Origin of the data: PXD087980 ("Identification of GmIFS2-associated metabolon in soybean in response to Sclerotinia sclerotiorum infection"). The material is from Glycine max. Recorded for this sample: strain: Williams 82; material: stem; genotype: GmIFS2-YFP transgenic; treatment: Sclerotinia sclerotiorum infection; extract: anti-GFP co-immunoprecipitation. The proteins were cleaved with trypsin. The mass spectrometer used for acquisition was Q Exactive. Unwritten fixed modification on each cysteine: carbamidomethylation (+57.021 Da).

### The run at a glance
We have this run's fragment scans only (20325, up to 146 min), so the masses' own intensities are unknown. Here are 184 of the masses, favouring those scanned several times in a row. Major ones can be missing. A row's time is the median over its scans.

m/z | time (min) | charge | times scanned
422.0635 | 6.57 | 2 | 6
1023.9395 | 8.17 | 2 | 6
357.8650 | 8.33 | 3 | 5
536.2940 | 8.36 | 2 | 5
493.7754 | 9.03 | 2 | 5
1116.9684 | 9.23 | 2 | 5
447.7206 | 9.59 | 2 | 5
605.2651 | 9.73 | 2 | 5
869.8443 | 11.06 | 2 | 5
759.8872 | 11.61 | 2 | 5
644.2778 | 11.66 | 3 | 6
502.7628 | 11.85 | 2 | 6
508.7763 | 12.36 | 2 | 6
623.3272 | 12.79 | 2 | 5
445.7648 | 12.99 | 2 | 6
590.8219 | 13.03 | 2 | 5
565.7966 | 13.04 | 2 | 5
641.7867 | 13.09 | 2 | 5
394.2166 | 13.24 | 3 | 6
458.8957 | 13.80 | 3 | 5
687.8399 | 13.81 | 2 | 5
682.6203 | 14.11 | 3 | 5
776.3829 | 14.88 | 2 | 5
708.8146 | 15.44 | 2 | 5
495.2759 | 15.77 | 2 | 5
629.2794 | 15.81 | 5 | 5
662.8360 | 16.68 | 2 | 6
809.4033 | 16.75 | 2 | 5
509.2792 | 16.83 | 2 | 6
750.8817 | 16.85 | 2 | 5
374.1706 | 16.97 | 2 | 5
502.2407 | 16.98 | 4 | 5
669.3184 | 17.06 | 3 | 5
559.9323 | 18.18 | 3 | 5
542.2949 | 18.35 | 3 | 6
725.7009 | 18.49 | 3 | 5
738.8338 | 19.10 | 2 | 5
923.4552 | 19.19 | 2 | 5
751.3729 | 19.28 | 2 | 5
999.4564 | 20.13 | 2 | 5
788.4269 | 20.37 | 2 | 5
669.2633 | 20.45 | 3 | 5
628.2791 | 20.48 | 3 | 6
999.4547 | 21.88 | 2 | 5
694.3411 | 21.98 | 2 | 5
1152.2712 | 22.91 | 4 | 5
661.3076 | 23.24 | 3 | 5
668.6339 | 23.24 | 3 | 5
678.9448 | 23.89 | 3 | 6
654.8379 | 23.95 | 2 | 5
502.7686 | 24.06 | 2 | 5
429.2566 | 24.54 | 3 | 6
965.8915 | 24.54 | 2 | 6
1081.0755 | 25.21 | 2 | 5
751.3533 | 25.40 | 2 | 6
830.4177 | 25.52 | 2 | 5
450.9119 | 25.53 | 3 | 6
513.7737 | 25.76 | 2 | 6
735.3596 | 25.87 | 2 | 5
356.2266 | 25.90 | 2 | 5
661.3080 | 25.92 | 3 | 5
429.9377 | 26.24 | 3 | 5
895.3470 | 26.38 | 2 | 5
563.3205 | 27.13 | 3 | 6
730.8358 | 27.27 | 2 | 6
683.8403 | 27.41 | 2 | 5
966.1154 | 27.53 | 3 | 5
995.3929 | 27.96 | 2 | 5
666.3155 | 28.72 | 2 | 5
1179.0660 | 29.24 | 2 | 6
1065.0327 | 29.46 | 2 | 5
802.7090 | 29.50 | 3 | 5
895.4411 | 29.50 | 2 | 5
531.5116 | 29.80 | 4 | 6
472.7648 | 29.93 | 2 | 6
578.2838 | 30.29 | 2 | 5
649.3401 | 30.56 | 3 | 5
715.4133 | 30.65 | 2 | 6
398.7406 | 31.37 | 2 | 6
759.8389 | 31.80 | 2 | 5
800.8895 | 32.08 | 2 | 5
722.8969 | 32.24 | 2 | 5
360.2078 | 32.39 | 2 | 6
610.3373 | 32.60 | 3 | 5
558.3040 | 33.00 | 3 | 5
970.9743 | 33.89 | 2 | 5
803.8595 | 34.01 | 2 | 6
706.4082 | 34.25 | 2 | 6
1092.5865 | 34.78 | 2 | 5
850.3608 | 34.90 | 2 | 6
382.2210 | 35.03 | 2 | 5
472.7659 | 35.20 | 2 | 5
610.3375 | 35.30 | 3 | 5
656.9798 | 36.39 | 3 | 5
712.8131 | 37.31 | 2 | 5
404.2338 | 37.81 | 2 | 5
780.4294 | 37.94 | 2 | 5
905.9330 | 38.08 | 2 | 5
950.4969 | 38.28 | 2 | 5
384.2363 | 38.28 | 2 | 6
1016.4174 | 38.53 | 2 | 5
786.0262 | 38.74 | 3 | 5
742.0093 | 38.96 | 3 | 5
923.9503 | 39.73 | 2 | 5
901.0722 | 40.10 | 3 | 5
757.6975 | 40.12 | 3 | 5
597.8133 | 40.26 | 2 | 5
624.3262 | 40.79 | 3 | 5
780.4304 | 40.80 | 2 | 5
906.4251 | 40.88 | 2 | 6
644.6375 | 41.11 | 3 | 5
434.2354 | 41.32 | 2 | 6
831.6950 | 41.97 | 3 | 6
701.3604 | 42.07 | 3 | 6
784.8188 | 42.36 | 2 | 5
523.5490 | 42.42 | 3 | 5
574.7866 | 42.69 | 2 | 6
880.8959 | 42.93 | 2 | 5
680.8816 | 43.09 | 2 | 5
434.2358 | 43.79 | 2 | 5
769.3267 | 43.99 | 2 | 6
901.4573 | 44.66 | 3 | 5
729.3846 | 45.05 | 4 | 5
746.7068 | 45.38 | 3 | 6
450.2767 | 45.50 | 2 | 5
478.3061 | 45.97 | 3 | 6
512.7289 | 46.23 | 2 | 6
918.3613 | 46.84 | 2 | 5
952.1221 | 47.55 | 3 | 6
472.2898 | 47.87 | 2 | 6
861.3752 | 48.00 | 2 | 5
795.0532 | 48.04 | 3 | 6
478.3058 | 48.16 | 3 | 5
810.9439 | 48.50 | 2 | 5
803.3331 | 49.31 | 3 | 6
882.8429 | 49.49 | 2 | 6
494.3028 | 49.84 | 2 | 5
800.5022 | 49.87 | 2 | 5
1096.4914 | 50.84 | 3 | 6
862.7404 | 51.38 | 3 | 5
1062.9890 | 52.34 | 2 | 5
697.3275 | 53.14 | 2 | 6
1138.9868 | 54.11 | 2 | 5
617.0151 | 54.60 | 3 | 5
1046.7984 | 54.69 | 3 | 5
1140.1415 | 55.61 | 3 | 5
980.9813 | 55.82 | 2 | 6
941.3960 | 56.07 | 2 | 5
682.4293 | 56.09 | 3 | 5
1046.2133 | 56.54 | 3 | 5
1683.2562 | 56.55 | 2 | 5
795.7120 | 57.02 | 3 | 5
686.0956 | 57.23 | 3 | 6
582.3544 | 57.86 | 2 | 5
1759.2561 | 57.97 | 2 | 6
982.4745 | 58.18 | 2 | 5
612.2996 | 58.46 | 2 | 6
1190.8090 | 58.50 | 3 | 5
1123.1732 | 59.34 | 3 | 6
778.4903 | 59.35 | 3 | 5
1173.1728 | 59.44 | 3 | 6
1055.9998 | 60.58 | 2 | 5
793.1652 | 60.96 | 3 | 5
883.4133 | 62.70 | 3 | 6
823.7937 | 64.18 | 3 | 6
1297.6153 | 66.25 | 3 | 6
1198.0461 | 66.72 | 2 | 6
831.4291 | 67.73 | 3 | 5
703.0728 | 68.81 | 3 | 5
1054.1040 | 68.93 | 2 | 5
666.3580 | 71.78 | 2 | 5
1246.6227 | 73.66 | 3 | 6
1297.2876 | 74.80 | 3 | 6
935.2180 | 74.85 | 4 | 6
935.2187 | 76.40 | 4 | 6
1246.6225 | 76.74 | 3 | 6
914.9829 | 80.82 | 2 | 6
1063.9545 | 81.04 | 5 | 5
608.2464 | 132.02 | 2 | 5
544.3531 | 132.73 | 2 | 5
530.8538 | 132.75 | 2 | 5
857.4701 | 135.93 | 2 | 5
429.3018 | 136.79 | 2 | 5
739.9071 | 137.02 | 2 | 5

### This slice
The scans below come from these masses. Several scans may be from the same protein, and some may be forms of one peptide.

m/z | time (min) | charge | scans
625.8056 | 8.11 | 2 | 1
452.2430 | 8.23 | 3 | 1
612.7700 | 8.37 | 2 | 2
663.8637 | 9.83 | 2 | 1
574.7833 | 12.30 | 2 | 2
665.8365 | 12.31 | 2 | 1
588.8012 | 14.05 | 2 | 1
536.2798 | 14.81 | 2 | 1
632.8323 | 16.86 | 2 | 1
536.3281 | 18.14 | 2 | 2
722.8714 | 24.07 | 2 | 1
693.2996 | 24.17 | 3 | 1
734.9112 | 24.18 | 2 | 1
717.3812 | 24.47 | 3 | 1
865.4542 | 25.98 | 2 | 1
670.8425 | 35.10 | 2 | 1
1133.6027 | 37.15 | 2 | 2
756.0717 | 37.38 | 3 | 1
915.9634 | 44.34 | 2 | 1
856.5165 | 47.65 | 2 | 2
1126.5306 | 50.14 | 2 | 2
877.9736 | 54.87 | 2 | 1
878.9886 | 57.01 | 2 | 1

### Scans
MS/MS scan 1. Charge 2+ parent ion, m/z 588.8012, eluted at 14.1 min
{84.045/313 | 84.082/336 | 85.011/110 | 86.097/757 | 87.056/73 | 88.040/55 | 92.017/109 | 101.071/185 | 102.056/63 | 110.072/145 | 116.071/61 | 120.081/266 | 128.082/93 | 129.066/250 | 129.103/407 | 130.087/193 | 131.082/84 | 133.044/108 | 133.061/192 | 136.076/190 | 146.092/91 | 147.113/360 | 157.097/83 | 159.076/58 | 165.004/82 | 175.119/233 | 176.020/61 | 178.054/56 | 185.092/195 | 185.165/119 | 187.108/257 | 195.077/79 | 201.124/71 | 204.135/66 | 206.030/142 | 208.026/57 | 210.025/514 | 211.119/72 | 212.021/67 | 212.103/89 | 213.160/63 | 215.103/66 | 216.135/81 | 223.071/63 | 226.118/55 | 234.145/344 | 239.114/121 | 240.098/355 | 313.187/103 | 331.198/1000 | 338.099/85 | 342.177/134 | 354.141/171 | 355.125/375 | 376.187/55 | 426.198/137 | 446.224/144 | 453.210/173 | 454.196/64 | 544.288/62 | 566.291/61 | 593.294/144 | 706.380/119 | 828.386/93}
Interpretation: QQDVIFDPSK (prob. 99%)
Annotation: 331.198 is y3 | 86.097 is immonium L/I | 129.103 is y1-H2O | 355.125 is b3-NH3 | 147.113 is y1 | 240.098 is b2-NH3 | 234.145 is y2 | 84.082 is immonium K-NH3 | 84.045 is immonium Q-NH3 | 120.081 is immonium F | 187.108 is DV-CO internal | 185.092 is PS internal | 130.087 is y1-NH3 | 101.071 is a1 | 453.210 is b4-H2O | 354.141 is b3-H2O | 593.294 is y5 | 446.224 is y4 | 239.114 is b2-H2O | 185.165 is VI-CO internal | 706.380 is y6 | 313.187 is y3-H2O | 828.386 is b7-H2O | 157.097 is PS-CO internal | 216.135 is y2-H2O | 215.103 is DV internal | 454.196 is b4-NH3 | 213.160 is VI internal | 566.291 is b5-H2O | 88.040 is immonium D | 376.187 is IFD internal

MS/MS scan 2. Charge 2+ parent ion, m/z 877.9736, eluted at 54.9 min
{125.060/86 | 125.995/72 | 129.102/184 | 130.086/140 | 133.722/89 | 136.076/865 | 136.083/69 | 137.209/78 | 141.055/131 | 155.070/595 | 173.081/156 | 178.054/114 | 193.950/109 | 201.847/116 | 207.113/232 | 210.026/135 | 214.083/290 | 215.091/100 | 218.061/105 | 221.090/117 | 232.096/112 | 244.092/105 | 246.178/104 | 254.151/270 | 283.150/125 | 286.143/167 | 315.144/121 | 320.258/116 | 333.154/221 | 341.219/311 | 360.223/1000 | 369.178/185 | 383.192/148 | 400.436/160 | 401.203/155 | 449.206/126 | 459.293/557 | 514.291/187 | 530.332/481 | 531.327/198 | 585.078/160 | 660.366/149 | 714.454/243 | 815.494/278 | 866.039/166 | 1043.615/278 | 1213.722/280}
Interpretation: GSSFYGLDITAIAVGGVK (prob. 99%)
Annotation: 360.223 is y4 | 136.076 is immonium Y | 459.293 is y5 | 530.332 is y6 | 341.219 is IAVG internal | 214.083 is b3-H2O | 1213.722 is y13 | 815.494 is y9 | 1043.615 is y11 | 714.454 is y8 | 129.102 is y1-H2O | 286.143 is GLD internal | 401.203 is DITA internal | 130.086 is y1-NH3 | 449.206 is YGLD internal | 232.096 is b3 | 246.178 is y2

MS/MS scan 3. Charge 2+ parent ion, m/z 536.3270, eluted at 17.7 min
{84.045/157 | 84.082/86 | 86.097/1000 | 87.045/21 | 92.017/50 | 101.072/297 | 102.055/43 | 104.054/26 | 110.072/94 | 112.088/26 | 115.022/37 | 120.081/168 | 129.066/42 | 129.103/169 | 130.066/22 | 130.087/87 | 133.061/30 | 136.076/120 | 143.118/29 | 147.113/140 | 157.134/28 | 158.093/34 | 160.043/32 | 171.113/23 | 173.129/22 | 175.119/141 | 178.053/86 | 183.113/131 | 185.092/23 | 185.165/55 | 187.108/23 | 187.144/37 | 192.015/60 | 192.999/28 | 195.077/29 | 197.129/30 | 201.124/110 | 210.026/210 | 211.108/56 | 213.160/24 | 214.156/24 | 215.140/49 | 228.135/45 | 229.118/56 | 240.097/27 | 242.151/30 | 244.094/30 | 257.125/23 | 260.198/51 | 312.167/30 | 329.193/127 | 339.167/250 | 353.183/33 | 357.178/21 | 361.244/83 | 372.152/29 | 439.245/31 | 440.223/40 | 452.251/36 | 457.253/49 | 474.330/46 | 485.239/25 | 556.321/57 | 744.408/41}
Interpretation: LDQQLITLK (prob. 99%)
Annotation: 86.097 is immonium L/I | 101.072 is immonium Q | 339.167 is b3-H2O | 129.103 is y1-H2O | 84.045 is immonium Q-NH3 | 147.113 is y1 | 201.124 is a2 | 130.087 is y1-NH3 | 84.082 is immonium K-NH3 | 361.244 is y3 | 229.118 is b2 | 211.108 is b2-H2O | 260.198 is y2 | 474.330 is y4 | 372.152 is DQQ internal | 485.239 is b4 | 357.178 is b3

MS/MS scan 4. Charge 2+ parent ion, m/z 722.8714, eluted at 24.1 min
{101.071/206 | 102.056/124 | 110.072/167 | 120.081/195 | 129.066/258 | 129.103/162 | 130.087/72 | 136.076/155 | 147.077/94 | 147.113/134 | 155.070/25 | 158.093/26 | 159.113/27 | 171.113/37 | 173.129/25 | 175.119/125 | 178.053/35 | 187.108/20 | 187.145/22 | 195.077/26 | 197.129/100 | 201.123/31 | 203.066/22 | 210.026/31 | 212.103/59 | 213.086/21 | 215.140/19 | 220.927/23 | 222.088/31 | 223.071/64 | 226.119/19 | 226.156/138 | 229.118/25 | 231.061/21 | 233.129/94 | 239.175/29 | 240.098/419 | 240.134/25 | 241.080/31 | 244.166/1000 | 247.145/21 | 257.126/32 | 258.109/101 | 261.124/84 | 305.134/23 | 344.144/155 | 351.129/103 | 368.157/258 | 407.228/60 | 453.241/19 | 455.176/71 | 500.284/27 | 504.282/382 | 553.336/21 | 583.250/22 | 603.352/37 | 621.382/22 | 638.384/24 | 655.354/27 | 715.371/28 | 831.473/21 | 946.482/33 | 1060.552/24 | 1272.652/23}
Interpretation: EQQIDDLVPYPK (prob. 99%)
Annotation: 244.166 is y2 | 240.098 is b2-H2O | 504.282 is y4 | 368.157 is b3-H2O | 101.071 is immonium Q | 129.103 is y1-H2O | 136.076 is immonium Y | 344.144 is IDD internal | 226.156 is y2-H2O | 147.113 is y1 | 102.056 is a1 | 258.109 is b2 | 197.129 is VP internal | 233.129 is PY-CO internal | 261.124 is PY internal | 130.087 is y1-NH3 | 407.228 is y3 | 603.352 is y5 | 946.482 is y8 | 257.126 is QQ internal | 201.123 is ID-CO internal | 241.080 is b2-NH3 | 229.118 is ID internal | 203.066 is DD-CO internal | 231.061 is DD internal | 831.473 is y7

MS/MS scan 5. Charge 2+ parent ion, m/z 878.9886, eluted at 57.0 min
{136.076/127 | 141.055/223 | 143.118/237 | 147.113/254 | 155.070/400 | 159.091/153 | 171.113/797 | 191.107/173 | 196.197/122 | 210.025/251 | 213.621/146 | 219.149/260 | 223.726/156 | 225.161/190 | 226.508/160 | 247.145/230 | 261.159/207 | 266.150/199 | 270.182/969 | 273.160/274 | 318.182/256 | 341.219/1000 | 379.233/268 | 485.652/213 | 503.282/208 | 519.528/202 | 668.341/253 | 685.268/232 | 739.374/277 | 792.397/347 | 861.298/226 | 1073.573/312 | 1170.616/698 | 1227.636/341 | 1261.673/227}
Interpretation: GIVFLGPPAISMAALGDK (prob. 90%)
Annotation: 270.182 is b3 | 171.113 is b2 | 1170.616 is y12 | 792.397 is y8 | 1227.636 is y13 | 1073.573 is y11 | 379.233 is PPAI internal | 318.182 is FLG internal | 147.113 is y1 | 143.118 is a2 | 503.282 is y5 | 266.150 is PPA internal

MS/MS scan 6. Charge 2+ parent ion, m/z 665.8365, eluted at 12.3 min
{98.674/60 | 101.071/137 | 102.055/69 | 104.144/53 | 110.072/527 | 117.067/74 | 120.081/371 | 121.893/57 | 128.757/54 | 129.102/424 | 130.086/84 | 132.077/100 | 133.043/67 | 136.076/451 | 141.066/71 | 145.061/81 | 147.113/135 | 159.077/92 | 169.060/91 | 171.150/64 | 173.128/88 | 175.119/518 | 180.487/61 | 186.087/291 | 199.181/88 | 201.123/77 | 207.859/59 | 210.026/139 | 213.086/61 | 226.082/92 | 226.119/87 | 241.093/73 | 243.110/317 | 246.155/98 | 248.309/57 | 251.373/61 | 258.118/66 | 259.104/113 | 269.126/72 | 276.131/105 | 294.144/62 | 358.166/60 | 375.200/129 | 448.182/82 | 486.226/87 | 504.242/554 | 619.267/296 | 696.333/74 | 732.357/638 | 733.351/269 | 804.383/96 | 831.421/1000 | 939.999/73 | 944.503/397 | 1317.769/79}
Interpretation: GSNQLVLDEAER (prob. 99%)
Annotation: 831.421 is y7 | 732.357 is y6 | 504.242 is y4 | 175.119 is y1 | 944.503 is y8 | 243.110 is NQ internal | 619.267 is y5 | 101.071 is immonium Q | 375.200 is y3 | 259.104 is b3 | 486.226 is y4-H2O | 145.061 is b2 | 117.067 is a2 | 241.093 is b3-H2O | 102.055 is immonium E

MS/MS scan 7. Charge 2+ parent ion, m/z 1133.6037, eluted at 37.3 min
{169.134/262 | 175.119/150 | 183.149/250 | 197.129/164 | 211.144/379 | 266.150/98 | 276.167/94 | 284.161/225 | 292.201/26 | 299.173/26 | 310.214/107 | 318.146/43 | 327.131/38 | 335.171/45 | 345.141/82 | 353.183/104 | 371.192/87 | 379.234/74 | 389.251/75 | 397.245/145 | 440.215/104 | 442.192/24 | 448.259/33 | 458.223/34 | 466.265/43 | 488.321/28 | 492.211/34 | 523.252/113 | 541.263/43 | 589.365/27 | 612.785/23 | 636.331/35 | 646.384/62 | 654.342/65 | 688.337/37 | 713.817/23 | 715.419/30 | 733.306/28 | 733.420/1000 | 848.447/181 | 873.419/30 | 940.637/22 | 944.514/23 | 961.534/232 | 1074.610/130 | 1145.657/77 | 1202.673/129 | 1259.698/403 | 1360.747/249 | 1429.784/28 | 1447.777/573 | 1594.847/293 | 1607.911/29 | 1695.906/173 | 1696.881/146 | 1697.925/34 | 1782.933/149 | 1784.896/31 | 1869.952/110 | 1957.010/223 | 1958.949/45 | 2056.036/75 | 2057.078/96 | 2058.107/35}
Interpretation: LPVSSSTFSTGGAIIDSGTVITR (prob. 99%)
Annotation: 733.420 is y7 | 1447.777 is y15 | 1259.698 is y13 | 211.144 is b2 | 1594.847 is y16 | 169.134 is PV-CO internal | 183.149 is a2 | 1360.747 is y14 | 961.534 is y9 | 284.161 is PVS internal | 1957.010 is y20 | 848.447 is y8 | 1695.906 is y17 | 197.129 is PV internal | 175.119 is y1 | 1782.933 is y18 | 397.245 is b4 | 1074.610 is y10 | 1202.673 is y12 | 1869.952 is y19 | 310.214 is b3 | 266.150 is PVS-H2O internal | 276.167 is y2 | 371.192 is PVSS internal | 1145.657 is y11 | 389.251 is y3 | 2056.036 is y21 | 379.234 is b4-H2O | 654.342 is b7-H2O | 646.384 is y6 | 466.265 is b5-H2O | 458.223 is PVSSS internal | 715.419 is y7-H2O | 488.321 is y4 | 1429.784 is y15-H2O | 589.365 is y5 | 299.173 is GGAI internal | 292.201 is b3-H2O | 944.514 is y9-NH3

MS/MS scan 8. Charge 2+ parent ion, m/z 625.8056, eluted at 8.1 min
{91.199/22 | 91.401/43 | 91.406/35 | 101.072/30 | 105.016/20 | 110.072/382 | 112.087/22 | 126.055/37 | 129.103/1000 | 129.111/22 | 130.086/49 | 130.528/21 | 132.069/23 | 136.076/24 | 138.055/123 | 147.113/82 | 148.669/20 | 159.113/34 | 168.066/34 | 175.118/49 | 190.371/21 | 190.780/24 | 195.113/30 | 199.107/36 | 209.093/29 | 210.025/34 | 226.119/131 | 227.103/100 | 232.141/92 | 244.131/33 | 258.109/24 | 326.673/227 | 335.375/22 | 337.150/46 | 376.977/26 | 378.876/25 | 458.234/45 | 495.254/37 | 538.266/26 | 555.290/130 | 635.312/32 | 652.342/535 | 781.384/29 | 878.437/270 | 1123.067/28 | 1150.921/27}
Interpretation: EDKPEPPPEGR (prob. 99%)
Annotation: 652.342 is y6 | 878.437 is y8 | 326.673 is y6++ | 555.290 is y5 | 232.141 is y2 | 175.118 is y1 | 458.234 is y4 | 495.254 is y9-NH3++ | 635.312 is y6-NH3 | 781.384 is y7 | 538.266 is y5-NH3 | 112.087 is immonium R-NH3

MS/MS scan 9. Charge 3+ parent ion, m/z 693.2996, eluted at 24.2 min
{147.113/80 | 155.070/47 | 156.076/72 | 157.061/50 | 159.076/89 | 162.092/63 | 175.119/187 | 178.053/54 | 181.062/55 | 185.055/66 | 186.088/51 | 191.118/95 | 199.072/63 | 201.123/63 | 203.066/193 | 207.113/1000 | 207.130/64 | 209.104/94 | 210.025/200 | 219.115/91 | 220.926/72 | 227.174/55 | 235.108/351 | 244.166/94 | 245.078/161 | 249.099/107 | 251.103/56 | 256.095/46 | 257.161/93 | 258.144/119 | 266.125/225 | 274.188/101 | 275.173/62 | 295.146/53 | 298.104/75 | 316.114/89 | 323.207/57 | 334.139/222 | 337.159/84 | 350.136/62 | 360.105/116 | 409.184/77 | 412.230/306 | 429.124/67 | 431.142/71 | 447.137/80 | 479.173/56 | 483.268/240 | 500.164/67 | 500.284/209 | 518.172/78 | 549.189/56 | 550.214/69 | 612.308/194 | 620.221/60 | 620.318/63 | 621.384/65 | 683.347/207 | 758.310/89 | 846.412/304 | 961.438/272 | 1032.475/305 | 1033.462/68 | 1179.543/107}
Interpretation: YASDEDAFFADYAEAHQK (prob. 99%)
Annotation: 207.113 is a2 | 235.108 is b2 | 412.230 is y3 | 1032.475 is y9 | 846.412 is y7 | 961.438 is y8 | 483.268 is y4 | 266.125 is HQ internal | 334.139 is DAF internal | 683.347 is y6 | 612.308 is y5 | 203.066 is SD internal | 245.078 is DE internal | 258.144 is y2-NH3 | 360.105 is DED internal | 1179.543 is y10 | 191.118 is AF-CO internal | 209.104 is AH internal | 257.161 is y2-H2O | 219.115 is AF internal | 316.114 is EDA internal | 159.076 is AS internal | 447.137 is SDED internal | 147.113 is y1 | 409.184 is AEAH internal | 298.104 is EDA-H2O internal | 431.142 is DEDA internal | 185.055 is SD-H2O internal | 275.173 is y2 | 350.136 is ADY internal | 295.146 is FF internal

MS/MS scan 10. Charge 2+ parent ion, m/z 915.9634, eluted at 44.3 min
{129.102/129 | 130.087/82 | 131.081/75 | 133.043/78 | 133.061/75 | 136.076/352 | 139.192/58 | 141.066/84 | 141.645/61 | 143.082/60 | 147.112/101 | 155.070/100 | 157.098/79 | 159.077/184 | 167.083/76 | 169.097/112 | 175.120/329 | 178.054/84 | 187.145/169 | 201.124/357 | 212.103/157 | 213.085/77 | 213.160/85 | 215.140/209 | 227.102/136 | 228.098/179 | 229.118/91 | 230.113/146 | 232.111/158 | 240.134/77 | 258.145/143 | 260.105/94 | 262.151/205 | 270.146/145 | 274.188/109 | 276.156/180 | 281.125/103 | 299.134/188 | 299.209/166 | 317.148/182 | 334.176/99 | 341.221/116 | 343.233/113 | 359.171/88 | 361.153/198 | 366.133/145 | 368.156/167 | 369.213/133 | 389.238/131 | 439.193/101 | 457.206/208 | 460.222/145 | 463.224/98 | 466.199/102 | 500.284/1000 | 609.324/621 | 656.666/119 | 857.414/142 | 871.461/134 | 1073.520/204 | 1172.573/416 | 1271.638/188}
Interpretation: ASASSAALVSDYVGYLEK (prob. 99%)
Annotation: 609.324 is y5 | 1172.573 is y10 | 136.076 is immonium Y | 457.206 is b6-H2O | 1073.520 is y9 | 299.134 is b4-H2O | 159.077 is b2 | 317.148 is b4 | 276.156 is y2 | 212.103 is b3-H2O | 230.113 is b3 | 366.133 is SDY internal | 258.145 is y2-H2O | 871.461 is y7 | 389.238 is y3 | 129.102 is y1-H2O | 147.112 is y1 | 334.176 is GYL internal | 141.066 is b2-H2O | 130.087 is y1-NH3 | 131.081 is a2

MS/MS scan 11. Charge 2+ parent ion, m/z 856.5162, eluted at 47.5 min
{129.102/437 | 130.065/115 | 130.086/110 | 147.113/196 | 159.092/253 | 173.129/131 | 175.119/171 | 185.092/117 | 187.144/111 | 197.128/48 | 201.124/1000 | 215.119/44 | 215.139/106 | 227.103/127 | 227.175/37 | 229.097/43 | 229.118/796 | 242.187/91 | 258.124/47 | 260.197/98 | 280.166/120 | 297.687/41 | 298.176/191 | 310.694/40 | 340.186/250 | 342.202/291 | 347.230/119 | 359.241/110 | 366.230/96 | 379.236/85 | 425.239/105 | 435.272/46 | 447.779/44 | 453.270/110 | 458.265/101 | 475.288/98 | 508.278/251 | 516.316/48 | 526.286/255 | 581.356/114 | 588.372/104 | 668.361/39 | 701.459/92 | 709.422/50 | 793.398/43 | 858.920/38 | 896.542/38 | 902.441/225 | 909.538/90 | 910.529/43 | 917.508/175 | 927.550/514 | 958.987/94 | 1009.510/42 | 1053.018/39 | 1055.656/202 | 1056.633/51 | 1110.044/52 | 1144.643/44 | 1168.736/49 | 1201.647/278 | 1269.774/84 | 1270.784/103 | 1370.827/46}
Interpretation: DILTTIKPELLQSLK (prob. 99%)
Annotation: 201.124 is a2 | 229.118 is b2 | 927.550 is y8 | 129.102 is y1-H2O | 342.202 is b3 | 526.286 is b5-H2O | 340.186 is PEL internal | 1055.656 is y9 | 147.113 is y1 | 227.103 is PE internal | 347.230 is y3 | 187.144 is LT-CO internal | 130.086 is y1-NH3 | 453.270 is PELL internal | 215.139 is LT internal | 425.239 is b4-H2O | 588.372 is y5 | 1270.784 is y11 iso1 | 458.265 is y4-NH3 | 475.288 is y4 | 260.197 is y2 | 701.459 is y6 | 242.187 is y2-H2O | 909.538 is y8-H2O | 1269.774 is y11 | 1168.736 is y10 | 197.128 is LT-H2O internal | 1370.827 is y12 | 910.529 is y8-NH3 | 668.361 is PELLQS internal | 227.175 is IL internal

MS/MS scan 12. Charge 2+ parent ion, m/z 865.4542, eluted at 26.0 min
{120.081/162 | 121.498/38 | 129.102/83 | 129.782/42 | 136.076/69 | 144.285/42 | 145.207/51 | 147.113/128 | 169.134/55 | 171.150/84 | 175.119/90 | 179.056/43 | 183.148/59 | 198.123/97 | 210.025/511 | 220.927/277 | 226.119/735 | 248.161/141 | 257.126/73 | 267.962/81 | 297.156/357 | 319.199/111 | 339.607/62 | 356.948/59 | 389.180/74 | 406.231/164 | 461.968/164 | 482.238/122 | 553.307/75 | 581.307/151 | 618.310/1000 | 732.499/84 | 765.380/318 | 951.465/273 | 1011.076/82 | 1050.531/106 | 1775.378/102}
Interpretation: VVPQAGQVWFPDSATK (prob. 99%)
Annotation: 618.310 is y6 | 226.119 is PQ internal | 297.156 is PQA internal | 765.380 is y7 | 951.465 is y8 | 406.231 is y4 | 120.081 is immonium F | 581.307 is PQAGQV internal | 248.161 is y2 | 147.113 is y1 | 482.238 is PQAGQ internal | 319.199 is y3 | 1050.531 is y9 | 198.123 is PQ-CO internal | 171.150 is a2 | 129.102 is y1-H2O | 257.126 is QAG internal

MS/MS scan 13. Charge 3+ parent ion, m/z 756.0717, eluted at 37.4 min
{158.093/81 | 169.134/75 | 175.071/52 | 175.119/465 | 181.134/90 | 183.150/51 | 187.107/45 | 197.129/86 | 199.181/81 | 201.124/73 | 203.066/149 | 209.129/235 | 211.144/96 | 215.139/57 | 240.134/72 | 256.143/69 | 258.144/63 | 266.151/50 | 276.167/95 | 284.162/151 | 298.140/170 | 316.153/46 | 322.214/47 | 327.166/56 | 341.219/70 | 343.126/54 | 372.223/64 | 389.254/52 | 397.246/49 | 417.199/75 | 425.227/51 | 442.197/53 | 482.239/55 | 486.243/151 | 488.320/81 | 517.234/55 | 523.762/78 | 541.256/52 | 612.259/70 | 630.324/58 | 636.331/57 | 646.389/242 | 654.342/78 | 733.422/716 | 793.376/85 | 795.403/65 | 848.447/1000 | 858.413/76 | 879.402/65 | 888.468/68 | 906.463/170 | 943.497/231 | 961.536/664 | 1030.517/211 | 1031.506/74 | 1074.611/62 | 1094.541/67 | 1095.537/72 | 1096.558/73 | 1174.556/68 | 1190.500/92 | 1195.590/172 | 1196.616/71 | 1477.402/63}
The same neutral mass as scan 7, in a different charge state and at about the same time. The peaks in common include that scan's y2, y3, y4, y6, y7, y8, y9 and y10.
Interpretation: LPVSSSTFSTGGAIIDSGTVITR (prob. 99%)
Annotation: 848.447 is y8 | 733.422 is y7 | 961.536 is y9 | 175.119 is y1 | 646.389 is y6 | 906.463 is b9 | 298.140 is IDS-H2O internal | 284.162 is PVS internal | 203.066 is DS internal | 211.144 is b2 | 276.167 is y2 | 197.129 is PV internal | 158.093 is y1-NH3 | 488.320 is y4 | 654.342 is b7-H2O | 169.134 is PV-CO internal | 201.124 is TV internal | 240.134 is GTV-H2O internal | 372.223 is y3-NH3 | 258.144 is GTV internal | 1074.611 is y10 | 215.139 is IT internal | 175.071 is SS internal | 389.254 is y3 | 183.150 is a2 | 266.151 is PVS-H2O internal | 397.246 is b4 | 316.153 is IDS internal | 187.107 is VS internal

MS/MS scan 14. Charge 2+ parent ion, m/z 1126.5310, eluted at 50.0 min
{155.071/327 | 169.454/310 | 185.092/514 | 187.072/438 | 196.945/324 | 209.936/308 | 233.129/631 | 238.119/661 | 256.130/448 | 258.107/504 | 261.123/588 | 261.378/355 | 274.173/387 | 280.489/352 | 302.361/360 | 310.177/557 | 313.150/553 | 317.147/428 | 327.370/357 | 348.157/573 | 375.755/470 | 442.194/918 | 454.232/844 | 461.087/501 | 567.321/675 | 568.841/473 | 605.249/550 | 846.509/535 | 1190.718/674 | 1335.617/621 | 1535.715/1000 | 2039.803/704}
Interpretation: YPSAGELSILDTCYDLSGYK (prob. 90%)
Annotation: 442.194 is PSAGE internal | 454.232 is y4 | 567.321 is y5 | 238.119 is PSA-H2O internal | 233.129 is a2 | 261.123 is b2 | 348.157 is b3 | 310.177 is y2 | 313.150 is PSAG internal | 605.249 is b6 | 258.107 is AGE internal | 256.130 is PSA internal

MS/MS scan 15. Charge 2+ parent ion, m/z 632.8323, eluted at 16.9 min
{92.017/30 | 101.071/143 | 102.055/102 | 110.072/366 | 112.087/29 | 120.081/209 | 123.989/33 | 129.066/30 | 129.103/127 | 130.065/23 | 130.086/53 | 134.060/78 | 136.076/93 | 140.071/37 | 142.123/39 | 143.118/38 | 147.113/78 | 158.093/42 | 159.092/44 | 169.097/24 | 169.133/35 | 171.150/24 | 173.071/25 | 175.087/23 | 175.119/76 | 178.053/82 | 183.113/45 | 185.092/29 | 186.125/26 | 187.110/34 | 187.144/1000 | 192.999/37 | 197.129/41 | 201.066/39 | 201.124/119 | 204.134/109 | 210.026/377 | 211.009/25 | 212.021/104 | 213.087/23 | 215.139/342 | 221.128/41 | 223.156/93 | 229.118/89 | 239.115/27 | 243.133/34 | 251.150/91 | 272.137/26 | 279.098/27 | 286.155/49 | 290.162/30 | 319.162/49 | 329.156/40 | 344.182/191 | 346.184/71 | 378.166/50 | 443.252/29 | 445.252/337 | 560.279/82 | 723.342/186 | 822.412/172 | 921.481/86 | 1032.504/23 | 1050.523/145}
Interpretation: TIEVVYDVGGGR (prob. 99%)
Annotation: 187.144 is a2 | 215.139 is b2 | 445.252 is y5 | 344.182 is b3 | 723.342 is y7 | 822.412 is y8 | 1050.523 is y10 | 201.124 is EV-CO internal | 102.055 is immonium E | 136.076 is immonium Y | 229.118 is EV internal | 921.481 is y9 | 560.279 is y6 | 175.119 is y1 | 346.184 is y4 | 378.166 is VYD internal | 158.093 is y1-NH3 | 197.129 is b2-H2O | 329.156 is y4-NH3 | 243.133 is IE internal | 443.252 is b4 | 112.087 is immonium R-NH3 | 279.098 is YD internal | 272.137 is y3-NH3 | 1032.504 is y10-H2O

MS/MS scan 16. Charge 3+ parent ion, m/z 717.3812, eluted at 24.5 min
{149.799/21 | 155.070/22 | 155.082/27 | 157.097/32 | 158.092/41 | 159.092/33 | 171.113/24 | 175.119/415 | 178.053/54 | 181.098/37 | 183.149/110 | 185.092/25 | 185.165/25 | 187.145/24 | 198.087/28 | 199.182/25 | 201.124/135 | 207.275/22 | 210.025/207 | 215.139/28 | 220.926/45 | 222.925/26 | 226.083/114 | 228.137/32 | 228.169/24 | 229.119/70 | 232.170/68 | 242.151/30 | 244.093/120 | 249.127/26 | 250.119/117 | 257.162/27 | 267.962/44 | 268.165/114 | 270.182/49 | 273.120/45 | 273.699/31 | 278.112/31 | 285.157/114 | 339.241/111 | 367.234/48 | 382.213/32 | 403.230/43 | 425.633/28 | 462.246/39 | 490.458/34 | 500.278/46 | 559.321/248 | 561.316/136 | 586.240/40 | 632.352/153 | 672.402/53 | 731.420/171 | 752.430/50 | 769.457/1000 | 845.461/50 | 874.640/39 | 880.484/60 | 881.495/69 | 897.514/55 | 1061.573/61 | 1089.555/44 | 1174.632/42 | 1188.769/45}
Interpretation: GPLHGVAVNENYQPLGVIDR as its M+2 isotope (prob. 99%)
Annotation: 769.457 is y7 | 175.119 is y1 | 559.321 is y5 | 731.420 is b8 | 632.352 is b7 | 561.316 is b6 | 201.124 is ID-CO internal | 244.093 is NE internal | 250.119 is NY-CO internal | 285.157 is AVN internal | 268.165 is b3 | 226.083 is NE-H2O internal | 229.119 is ID internal | 881.495 is y8-NH3 iso1 | 880.484 is y8-NH3 | 897.514 is y8 | 672.402 is y6 | 845.461 is b9 | 752.430 is y7-NH3 | 270.182 is VAV internal | 367.234 is PLGV internal | 273.120 is y2-NH3 | 403.230 is y3 | 1174.632 is y10 | 158.092 is y1-NH3 | 462.246 is b5 | 157.097 is GV internal | 278.112 is NY internal | 155.082 is b2 | 171.113 is VA internal

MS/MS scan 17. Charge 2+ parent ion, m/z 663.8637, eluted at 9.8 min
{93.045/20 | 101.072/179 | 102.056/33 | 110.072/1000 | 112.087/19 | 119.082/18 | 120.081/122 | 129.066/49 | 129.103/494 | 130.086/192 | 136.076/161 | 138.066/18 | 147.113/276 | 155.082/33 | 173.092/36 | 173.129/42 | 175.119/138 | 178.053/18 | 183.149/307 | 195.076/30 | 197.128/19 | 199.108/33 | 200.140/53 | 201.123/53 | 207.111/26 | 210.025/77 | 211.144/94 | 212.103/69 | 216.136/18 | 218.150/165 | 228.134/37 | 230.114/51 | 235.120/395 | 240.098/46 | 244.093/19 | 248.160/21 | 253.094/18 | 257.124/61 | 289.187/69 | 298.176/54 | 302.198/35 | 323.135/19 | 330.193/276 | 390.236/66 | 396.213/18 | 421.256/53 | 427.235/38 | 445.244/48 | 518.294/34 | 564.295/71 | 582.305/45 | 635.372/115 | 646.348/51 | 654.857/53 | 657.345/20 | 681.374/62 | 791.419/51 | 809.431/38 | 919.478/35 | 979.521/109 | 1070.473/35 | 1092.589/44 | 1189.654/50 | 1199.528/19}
Interpretation: HPISFVQQTAAK (prob. 99%)
Annotation: 110.072 is immonium H | 129.103 is y1-H2O | 235.120 is b2 | 183.149 is PI-CO internal | 147.113 is y1 | 330.193 is b3-H2O | 130.086 is y1-NH3 | 101.072 is immonium Q | 218.150 is y2 | 120.081 is immonium F | 979.521 is y9 | 211.144 is PI internal | 564.295 is b5-H2O | 212.103 is QT-H2O internal | 289.187 is y3 | 390.236 is y4 | 681.374 is b6 | 257.124 is QQ internal | 298.176 is PIS internal | 654.857 is parent-H2O++ | 200.140 is y2-H2O | 201.123 is y2-NH3 | 230.114 is QT internal | 646.348 is y6 | 791.419 is b7-H2O | 1189.654 is y11 | 445.244 is PISF internal | 582.305 is b5 | 809.431 is b7 | 228.134 is VQ internal | 173.092 is TA internal | 919.478 is b8-H2O | 518.294 is y5 | 155.082 is TA-H2O internal | 396.213 is b7-H2O++

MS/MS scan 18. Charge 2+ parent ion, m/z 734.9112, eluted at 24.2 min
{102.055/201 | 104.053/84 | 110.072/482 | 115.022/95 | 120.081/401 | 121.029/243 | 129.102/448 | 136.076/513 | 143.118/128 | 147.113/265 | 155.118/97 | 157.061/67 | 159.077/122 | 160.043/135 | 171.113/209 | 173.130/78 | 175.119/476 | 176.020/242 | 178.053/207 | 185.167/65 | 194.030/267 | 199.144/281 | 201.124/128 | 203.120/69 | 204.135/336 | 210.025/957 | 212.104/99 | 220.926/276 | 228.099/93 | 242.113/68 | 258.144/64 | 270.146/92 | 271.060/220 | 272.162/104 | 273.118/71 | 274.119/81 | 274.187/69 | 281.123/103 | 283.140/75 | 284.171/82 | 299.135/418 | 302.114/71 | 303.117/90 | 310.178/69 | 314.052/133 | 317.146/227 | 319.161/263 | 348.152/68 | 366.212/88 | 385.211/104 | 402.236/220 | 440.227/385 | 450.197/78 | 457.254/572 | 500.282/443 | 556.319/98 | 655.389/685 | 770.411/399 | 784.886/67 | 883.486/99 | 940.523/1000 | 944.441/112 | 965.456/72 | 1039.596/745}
Interpretation: ASTGIVGLDVVPNAR (prob. 99%)
Annotation: 940.523 is y9 | 1039.596 is y10 | 655.389 is y6 | 457.254 is y4 | 175.119 is y1 | 299.135 is b4-H2O | 770.411 is y7 | 440.227 is y4-NH3 | 317.146 is b4 | 159.077 is b2 | 272.162 is TGI internal | 385.211 is VGLD internal | 556.319 is y5 | 283.140 is PNA internal | 242.113 is b3-H2O

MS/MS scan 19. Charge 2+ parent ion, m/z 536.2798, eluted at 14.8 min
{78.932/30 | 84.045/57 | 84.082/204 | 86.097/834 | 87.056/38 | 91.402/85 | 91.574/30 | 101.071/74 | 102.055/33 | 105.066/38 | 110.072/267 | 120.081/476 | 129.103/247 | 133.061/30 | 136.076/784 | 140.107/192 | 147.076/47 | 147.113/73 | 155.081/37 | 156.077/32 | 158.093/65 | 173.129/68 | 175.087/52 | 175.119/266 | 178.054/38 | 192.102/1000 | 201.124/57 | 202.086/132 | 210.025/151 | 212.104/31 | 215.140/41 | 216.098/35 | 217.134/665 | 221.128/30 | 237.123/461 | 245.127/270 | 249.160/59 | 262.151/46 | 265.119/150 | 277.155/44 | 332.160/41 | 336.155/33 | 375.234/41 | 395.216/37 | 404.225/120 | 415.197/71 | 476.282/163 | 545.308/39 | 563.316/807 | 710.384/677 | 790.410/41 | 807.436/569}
Interpretation: YTPFSTISR (prob. 99%)
Annotation: 86.097 is immonium L/I | 563.316 is y5 | 136.076 is immonium Y | 710.384 is y6 | 807.436 is y7 | 120.081 is immonium F | 237.123 is a2 | 245.127 is y2-NH3 | 175.119 is y1 | 476.282 is y4 | 265.119 is b2 | 404.225 is y7++ | 173.129 is IS-CO internal | 158.093 is y1-NH3 | 201.124 is IS internal | 262.151 is y2 | 215.140 is TI internal | 332.160 is PFS internal | 375.234 is y3 | 790.410 is y7-NH3 | 545.308 is y5-H2O | 395.216 is y7-H2O++ | 336.155 is FST internal

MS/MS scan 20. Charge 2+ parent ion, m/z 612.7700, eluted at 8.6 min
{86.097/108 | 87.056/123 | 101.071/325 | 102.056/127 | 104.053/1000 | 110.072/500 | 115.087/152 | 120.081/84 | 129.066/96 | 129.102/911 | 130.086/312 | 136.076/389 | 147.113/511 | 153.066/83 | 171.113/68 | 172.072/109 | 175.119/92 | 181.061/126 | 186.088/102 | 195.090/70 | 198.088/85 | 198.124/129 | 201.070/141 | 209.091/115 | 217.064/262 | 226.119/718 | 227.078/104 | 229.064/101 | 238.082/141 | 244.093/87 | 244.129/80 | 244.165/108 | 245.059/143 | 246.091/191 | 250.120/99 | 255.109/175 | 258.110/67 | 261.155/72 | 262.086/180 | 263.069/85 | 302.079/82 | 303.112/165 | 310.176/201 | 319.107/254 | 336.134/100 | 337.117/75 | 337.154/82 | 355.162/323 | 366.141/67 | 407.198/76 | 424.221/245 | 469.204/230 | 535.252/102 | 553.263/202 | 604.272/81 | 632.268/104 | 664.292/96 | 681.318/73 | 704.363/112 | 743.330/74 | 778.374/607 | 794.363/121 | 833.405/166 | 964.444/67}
Interpretation: M[Oxidation]NGQPQENYK (prob. 99%)
Annotation: 104.053 is immonium M | 129.102 is y1-H2O | 778.374 is y6 | 147.113 is y1 | 136.076 is immonium Y | 101.071 is immonium Q | 355.162 is PQE internal | 130.086 is y1-NH3 | 319.107 is b3 | 424.221 is y3 | 469.204 is PQEN internal | 553.263 is y4 | 310.176 is y2 | 262.086 is b2 | 255.109 is b3-CH4SO | 245.059 is b2-NH3 | 102.056 is immonium E | 87.056 is immonium N | 632.268 is PQENY internal | 535.252 is y4-H2O | 664.292 is y5-NH3 | 198.088 is b2-CH4SO | 337.154 is PQE-H2O internal | 302.079 is b3-NH3 | 407.198 is y3-NH3 | 681.318 is y5

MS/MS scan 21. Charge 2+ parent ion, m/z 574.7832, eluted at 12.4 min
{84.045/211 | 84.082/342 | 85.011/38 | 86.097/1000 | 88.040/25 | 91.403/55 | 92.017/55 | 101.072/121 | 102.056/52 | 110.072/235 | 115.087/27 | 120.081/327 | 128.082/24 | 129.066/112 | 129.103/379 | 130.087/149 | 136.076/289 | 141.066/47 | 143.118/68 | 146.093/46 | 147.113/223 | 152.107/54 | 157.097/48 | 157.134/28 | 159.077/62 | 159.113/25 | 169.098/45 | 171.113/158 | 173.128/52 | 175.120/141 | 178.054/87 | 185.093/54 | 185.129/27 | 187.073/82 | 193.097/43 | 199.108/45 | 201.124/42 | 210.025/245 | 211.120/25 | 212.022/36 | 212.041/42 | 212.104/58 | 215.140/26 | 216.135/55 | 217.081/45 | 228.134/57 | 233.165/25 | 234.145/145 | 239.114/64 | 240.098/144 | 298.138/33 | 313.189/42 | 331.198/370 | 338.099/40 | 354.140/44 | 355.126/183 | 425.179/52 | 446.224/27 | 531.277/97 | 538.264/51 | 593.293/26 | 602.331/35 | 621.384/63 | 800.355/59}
Interpretation: QQDAIFDPSK (prob. 99%)
Annotation: 86.097 is immonium L/I | 129.103 is y1-H2O | 331.198 is y3 | 84.082 is immonium K-NH3 | 120.081 is immonium F | 147.113 is y1 | 84.045 is immonium Q-NH3 | 355.126 is b3-NH3 | 130.087 is y1-NH3 | 234.145 is y2 | 240.098 is b2-NH3 | 101.072 is a1 | 187.073 is DA internal | 239.114 is b2-H2O | 159.077 is DA-CO internal | 800.355 is b7-H2O | 216.135 is y2-H2O | 185.093 is PS internal | 425.179 is b4-H2O | 538.264 is b5-H2O | 157.097 is PS-CO internal | 354.140 is b3-H2O | 313.189 is y3-H2O | 157.134 is AI-CO internal | 185.129 is AI internal | 446.224 is y4 | 593.293 is y5 | 88.040 is immonium D

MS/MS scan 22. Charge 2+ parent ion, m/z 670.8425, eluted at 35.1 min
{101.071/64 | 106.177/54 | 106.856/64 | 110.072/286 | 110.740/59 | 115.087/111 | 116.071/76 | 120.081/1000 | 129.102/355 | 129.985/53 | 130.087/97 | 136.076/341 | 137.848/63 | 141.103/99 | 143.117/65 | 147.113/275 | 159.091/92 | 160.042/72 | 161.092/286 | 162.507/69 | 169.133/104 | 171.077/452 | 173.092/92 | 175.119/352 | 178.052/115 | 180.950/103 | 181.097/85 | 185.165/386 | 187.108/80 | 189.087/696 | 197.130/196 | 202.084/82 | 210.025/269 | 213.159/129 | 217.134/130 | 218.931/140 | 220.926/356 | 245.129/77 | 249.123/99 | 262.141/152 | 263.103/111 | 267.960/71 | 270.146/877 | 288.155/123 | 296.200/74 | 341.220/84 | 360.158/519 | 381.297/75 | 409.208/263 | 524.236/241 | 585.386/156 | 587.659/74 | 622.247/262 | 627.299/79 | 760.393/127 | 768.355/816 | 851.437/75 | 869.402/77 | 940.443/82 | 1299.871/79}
Interpretation: TSVLATPFDFDK (prob. 99%)
Annotation: 120.081 is immonium F | 270.146 is b3-H2O | 768.355 is y6 | 189.087 is b2 | 360.158 is PFD internal | 171.077 is b2-H2O | 185.165 is VL-CO internal | 129.102 is y1-H2O | 161.092 is a2 | 147.113 is y1 | 409.208 is y3 | 622.247 is PFDFD internal | 524.236 is y4 | 262.141 is y2 | 217.134 is PF-CO internal | 213.159 is VL internal | 288.155 is b3 | 263.103 is FD internal | 130.087 is y1-NH3 | 173.092 is AT internal | 940.443 is y8 | 187.108 is SV internal | 245.129 is PF internal | 869.402 is y7

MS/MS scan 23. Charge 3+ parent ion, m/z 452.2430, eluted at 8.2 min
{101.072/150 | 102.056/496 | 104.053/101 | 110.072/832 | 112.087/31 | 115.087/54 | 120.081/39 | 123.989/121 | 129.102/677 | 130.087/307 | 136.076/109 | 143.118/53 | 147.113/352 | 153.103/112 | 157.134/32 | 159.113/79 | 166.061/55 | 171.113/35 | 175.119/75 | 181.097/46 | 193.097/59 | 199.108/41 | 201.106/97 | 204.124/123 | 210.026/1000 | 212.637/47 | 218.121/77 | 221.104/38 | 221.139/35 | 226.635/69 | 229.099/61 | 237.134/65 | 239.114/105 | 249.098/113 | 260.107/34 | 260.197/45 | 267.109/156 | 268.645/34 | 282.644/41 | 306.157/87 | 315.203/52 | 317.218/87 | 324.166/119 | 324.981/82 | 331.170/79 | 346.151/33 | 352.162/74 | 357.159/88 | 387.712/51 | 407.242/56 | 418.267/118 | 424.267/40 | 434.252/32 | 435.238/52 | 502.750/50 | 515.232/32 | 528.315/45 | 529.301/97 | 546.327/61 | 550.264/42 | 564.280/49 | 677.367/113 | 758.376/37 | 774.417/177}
Interpretation: KSVHEPMQTGLK (prob. 99%)
Annotation: 110.072 is immonium H | 129.102 is y1-H2O | 102.056 is immonium E | 147.113 is y1 | 130.087 is y1-NH3 | 774.417 is y7 | 101.072 is immonium Q | 324.166 is SVH internal | 418.267 is y4 | 677.367 is y6 | 104.053 is immonium M | 529.301 is y5-NH3 | 357.159 is PMQ internal | 306.157 is SVH-H2O internal | 317.218 is y3 | 159.113 is y3++ | 331.170 is b6-NH3++ | 218.121 is b4-NH3++ | 226.635 is b4++ | 546.327 is y5 | 315.203 is b3 | 435.238 is b4-NH3 | 387.712 is y7++ | 564.280 is b5-NH3 | 528.315 is y5-H2O | 260.197 is y2 | 199.108 is b2-NH3 | 282.644 is b5-NH3++ | 515.232 is PMQTG internal | 434.252 is b4-H2O

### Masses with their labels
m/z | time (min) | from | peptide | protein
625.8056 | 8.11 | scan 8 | EDKPEPPPEGR | apx2
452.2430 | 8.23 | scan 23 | KSVHEPMQTGLK | ATPA
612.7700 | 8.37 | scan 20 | M[Oxidation]NGQPQENYK | -
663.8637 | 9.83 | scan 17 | HPISFVQQTAAK | Peptidase A1 domain-containing protein (K7MQS3)
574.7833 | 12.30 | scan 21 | QQDAIFDPSK | a variant or close relative of Peptidase A1 domain-containing protein (K7MQS3)
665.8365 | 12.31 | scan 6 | GSNQLVLDEAER | T-complex protein 1 subunit delta (I1K5G1)
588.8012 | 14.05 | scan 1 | QQDVIFDPSK | Peptidase A1 domain-containing protein (K7MQS3)
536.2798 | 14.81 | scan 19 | YTPFSTISR | Peptidase A1 domain-containing protein (K7MQS3)
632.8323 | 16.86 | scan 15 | TIEVVYDVGGGR | Peptidase A1 domain-containing protein (K7MQS3)
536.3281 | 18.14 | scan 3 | LDQQLITLK | Uncharacterized protein (I1KA18)
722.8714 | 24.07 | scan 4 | EQQIDDLVPYPK | Uncharacterized protein (I1KA18)
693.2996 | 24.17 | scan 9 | YASDEDAFFADYAEAHQK | apx2
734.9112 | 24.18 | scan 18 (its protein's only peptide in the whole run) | ASTGIVGLDVVPNAR | Uncharacterized protein (C6T2Y2) (rests on one peptide)
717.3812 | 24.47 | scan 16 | GPLHGVAVNENYQPLGVIDR as its M+2 isotope | Uncharacterized protein (I1KA18)
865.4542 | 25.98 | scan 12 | VVPQAGQVWFPDSATK | Uncharacterized protein (I1KA18)
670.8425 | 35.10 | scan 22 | TSVLATPFDFDK | Uncharacterized protein (I1KA18)
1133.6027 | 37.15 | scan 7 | LPVSSSTFSTGGAIIDSGTVITR | Peptidase A1 domain-containing protein (K7MQS3)
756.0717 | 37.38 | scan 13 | LPVSSSTFSTGGAIIDSGTVITR | Peptidase A1 domain-containing protein (K7MQS3)
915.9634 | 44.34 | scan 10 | ASASSAALVSDYVGYLEK | Uncharacterized protein (I1KA18)
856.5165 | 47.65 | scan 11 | DILTTIKPELLQSLK | ATPA
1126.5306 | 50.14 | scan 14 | YPSAGELSILDTCYDLSGYK | Peptidase A1 domain-containing protein (K7MQS3)
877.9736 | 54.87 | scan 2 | GSSFYGLDITAIAVGGVK | Peptidase A1 domain-containing protein (K7MQS3)
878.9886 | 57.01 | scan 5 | GIVFLGPPAISMAALGDK | Uncharacterized protein (I1KA18)

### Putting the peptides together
- Scans 1, 2, 7, 13, 14, 15, 17, 19 and 21: 8 peptides of Peptidase A1 domain-containing protein (LOC100791245, K7MQS3) or of its close relatives.
- Scans 3, 4, 5, 10, 12, 16 and 22: 7 peptides of Uncharacterized protein (LOC100803679, I1KA18). These scans cover residues 147-164, 411-422, 567-584, 1383-1394, 1487-1506, 1929-1944 and 2059-2067 of its 2260 residues.
- Scans 8 and 9: 2 peptides of L-ascorbate peroxidase (apx2, Q76LA6). These scans cover residues 120-130 and 224-241 of its 250 residues.
- Scans 11 and 23: 2 peptides of ATP synthase subunit alpha, mitochondrial (ATPA, Q01915). These scans cover residues 142-153 and 470-484 of its 508 residues.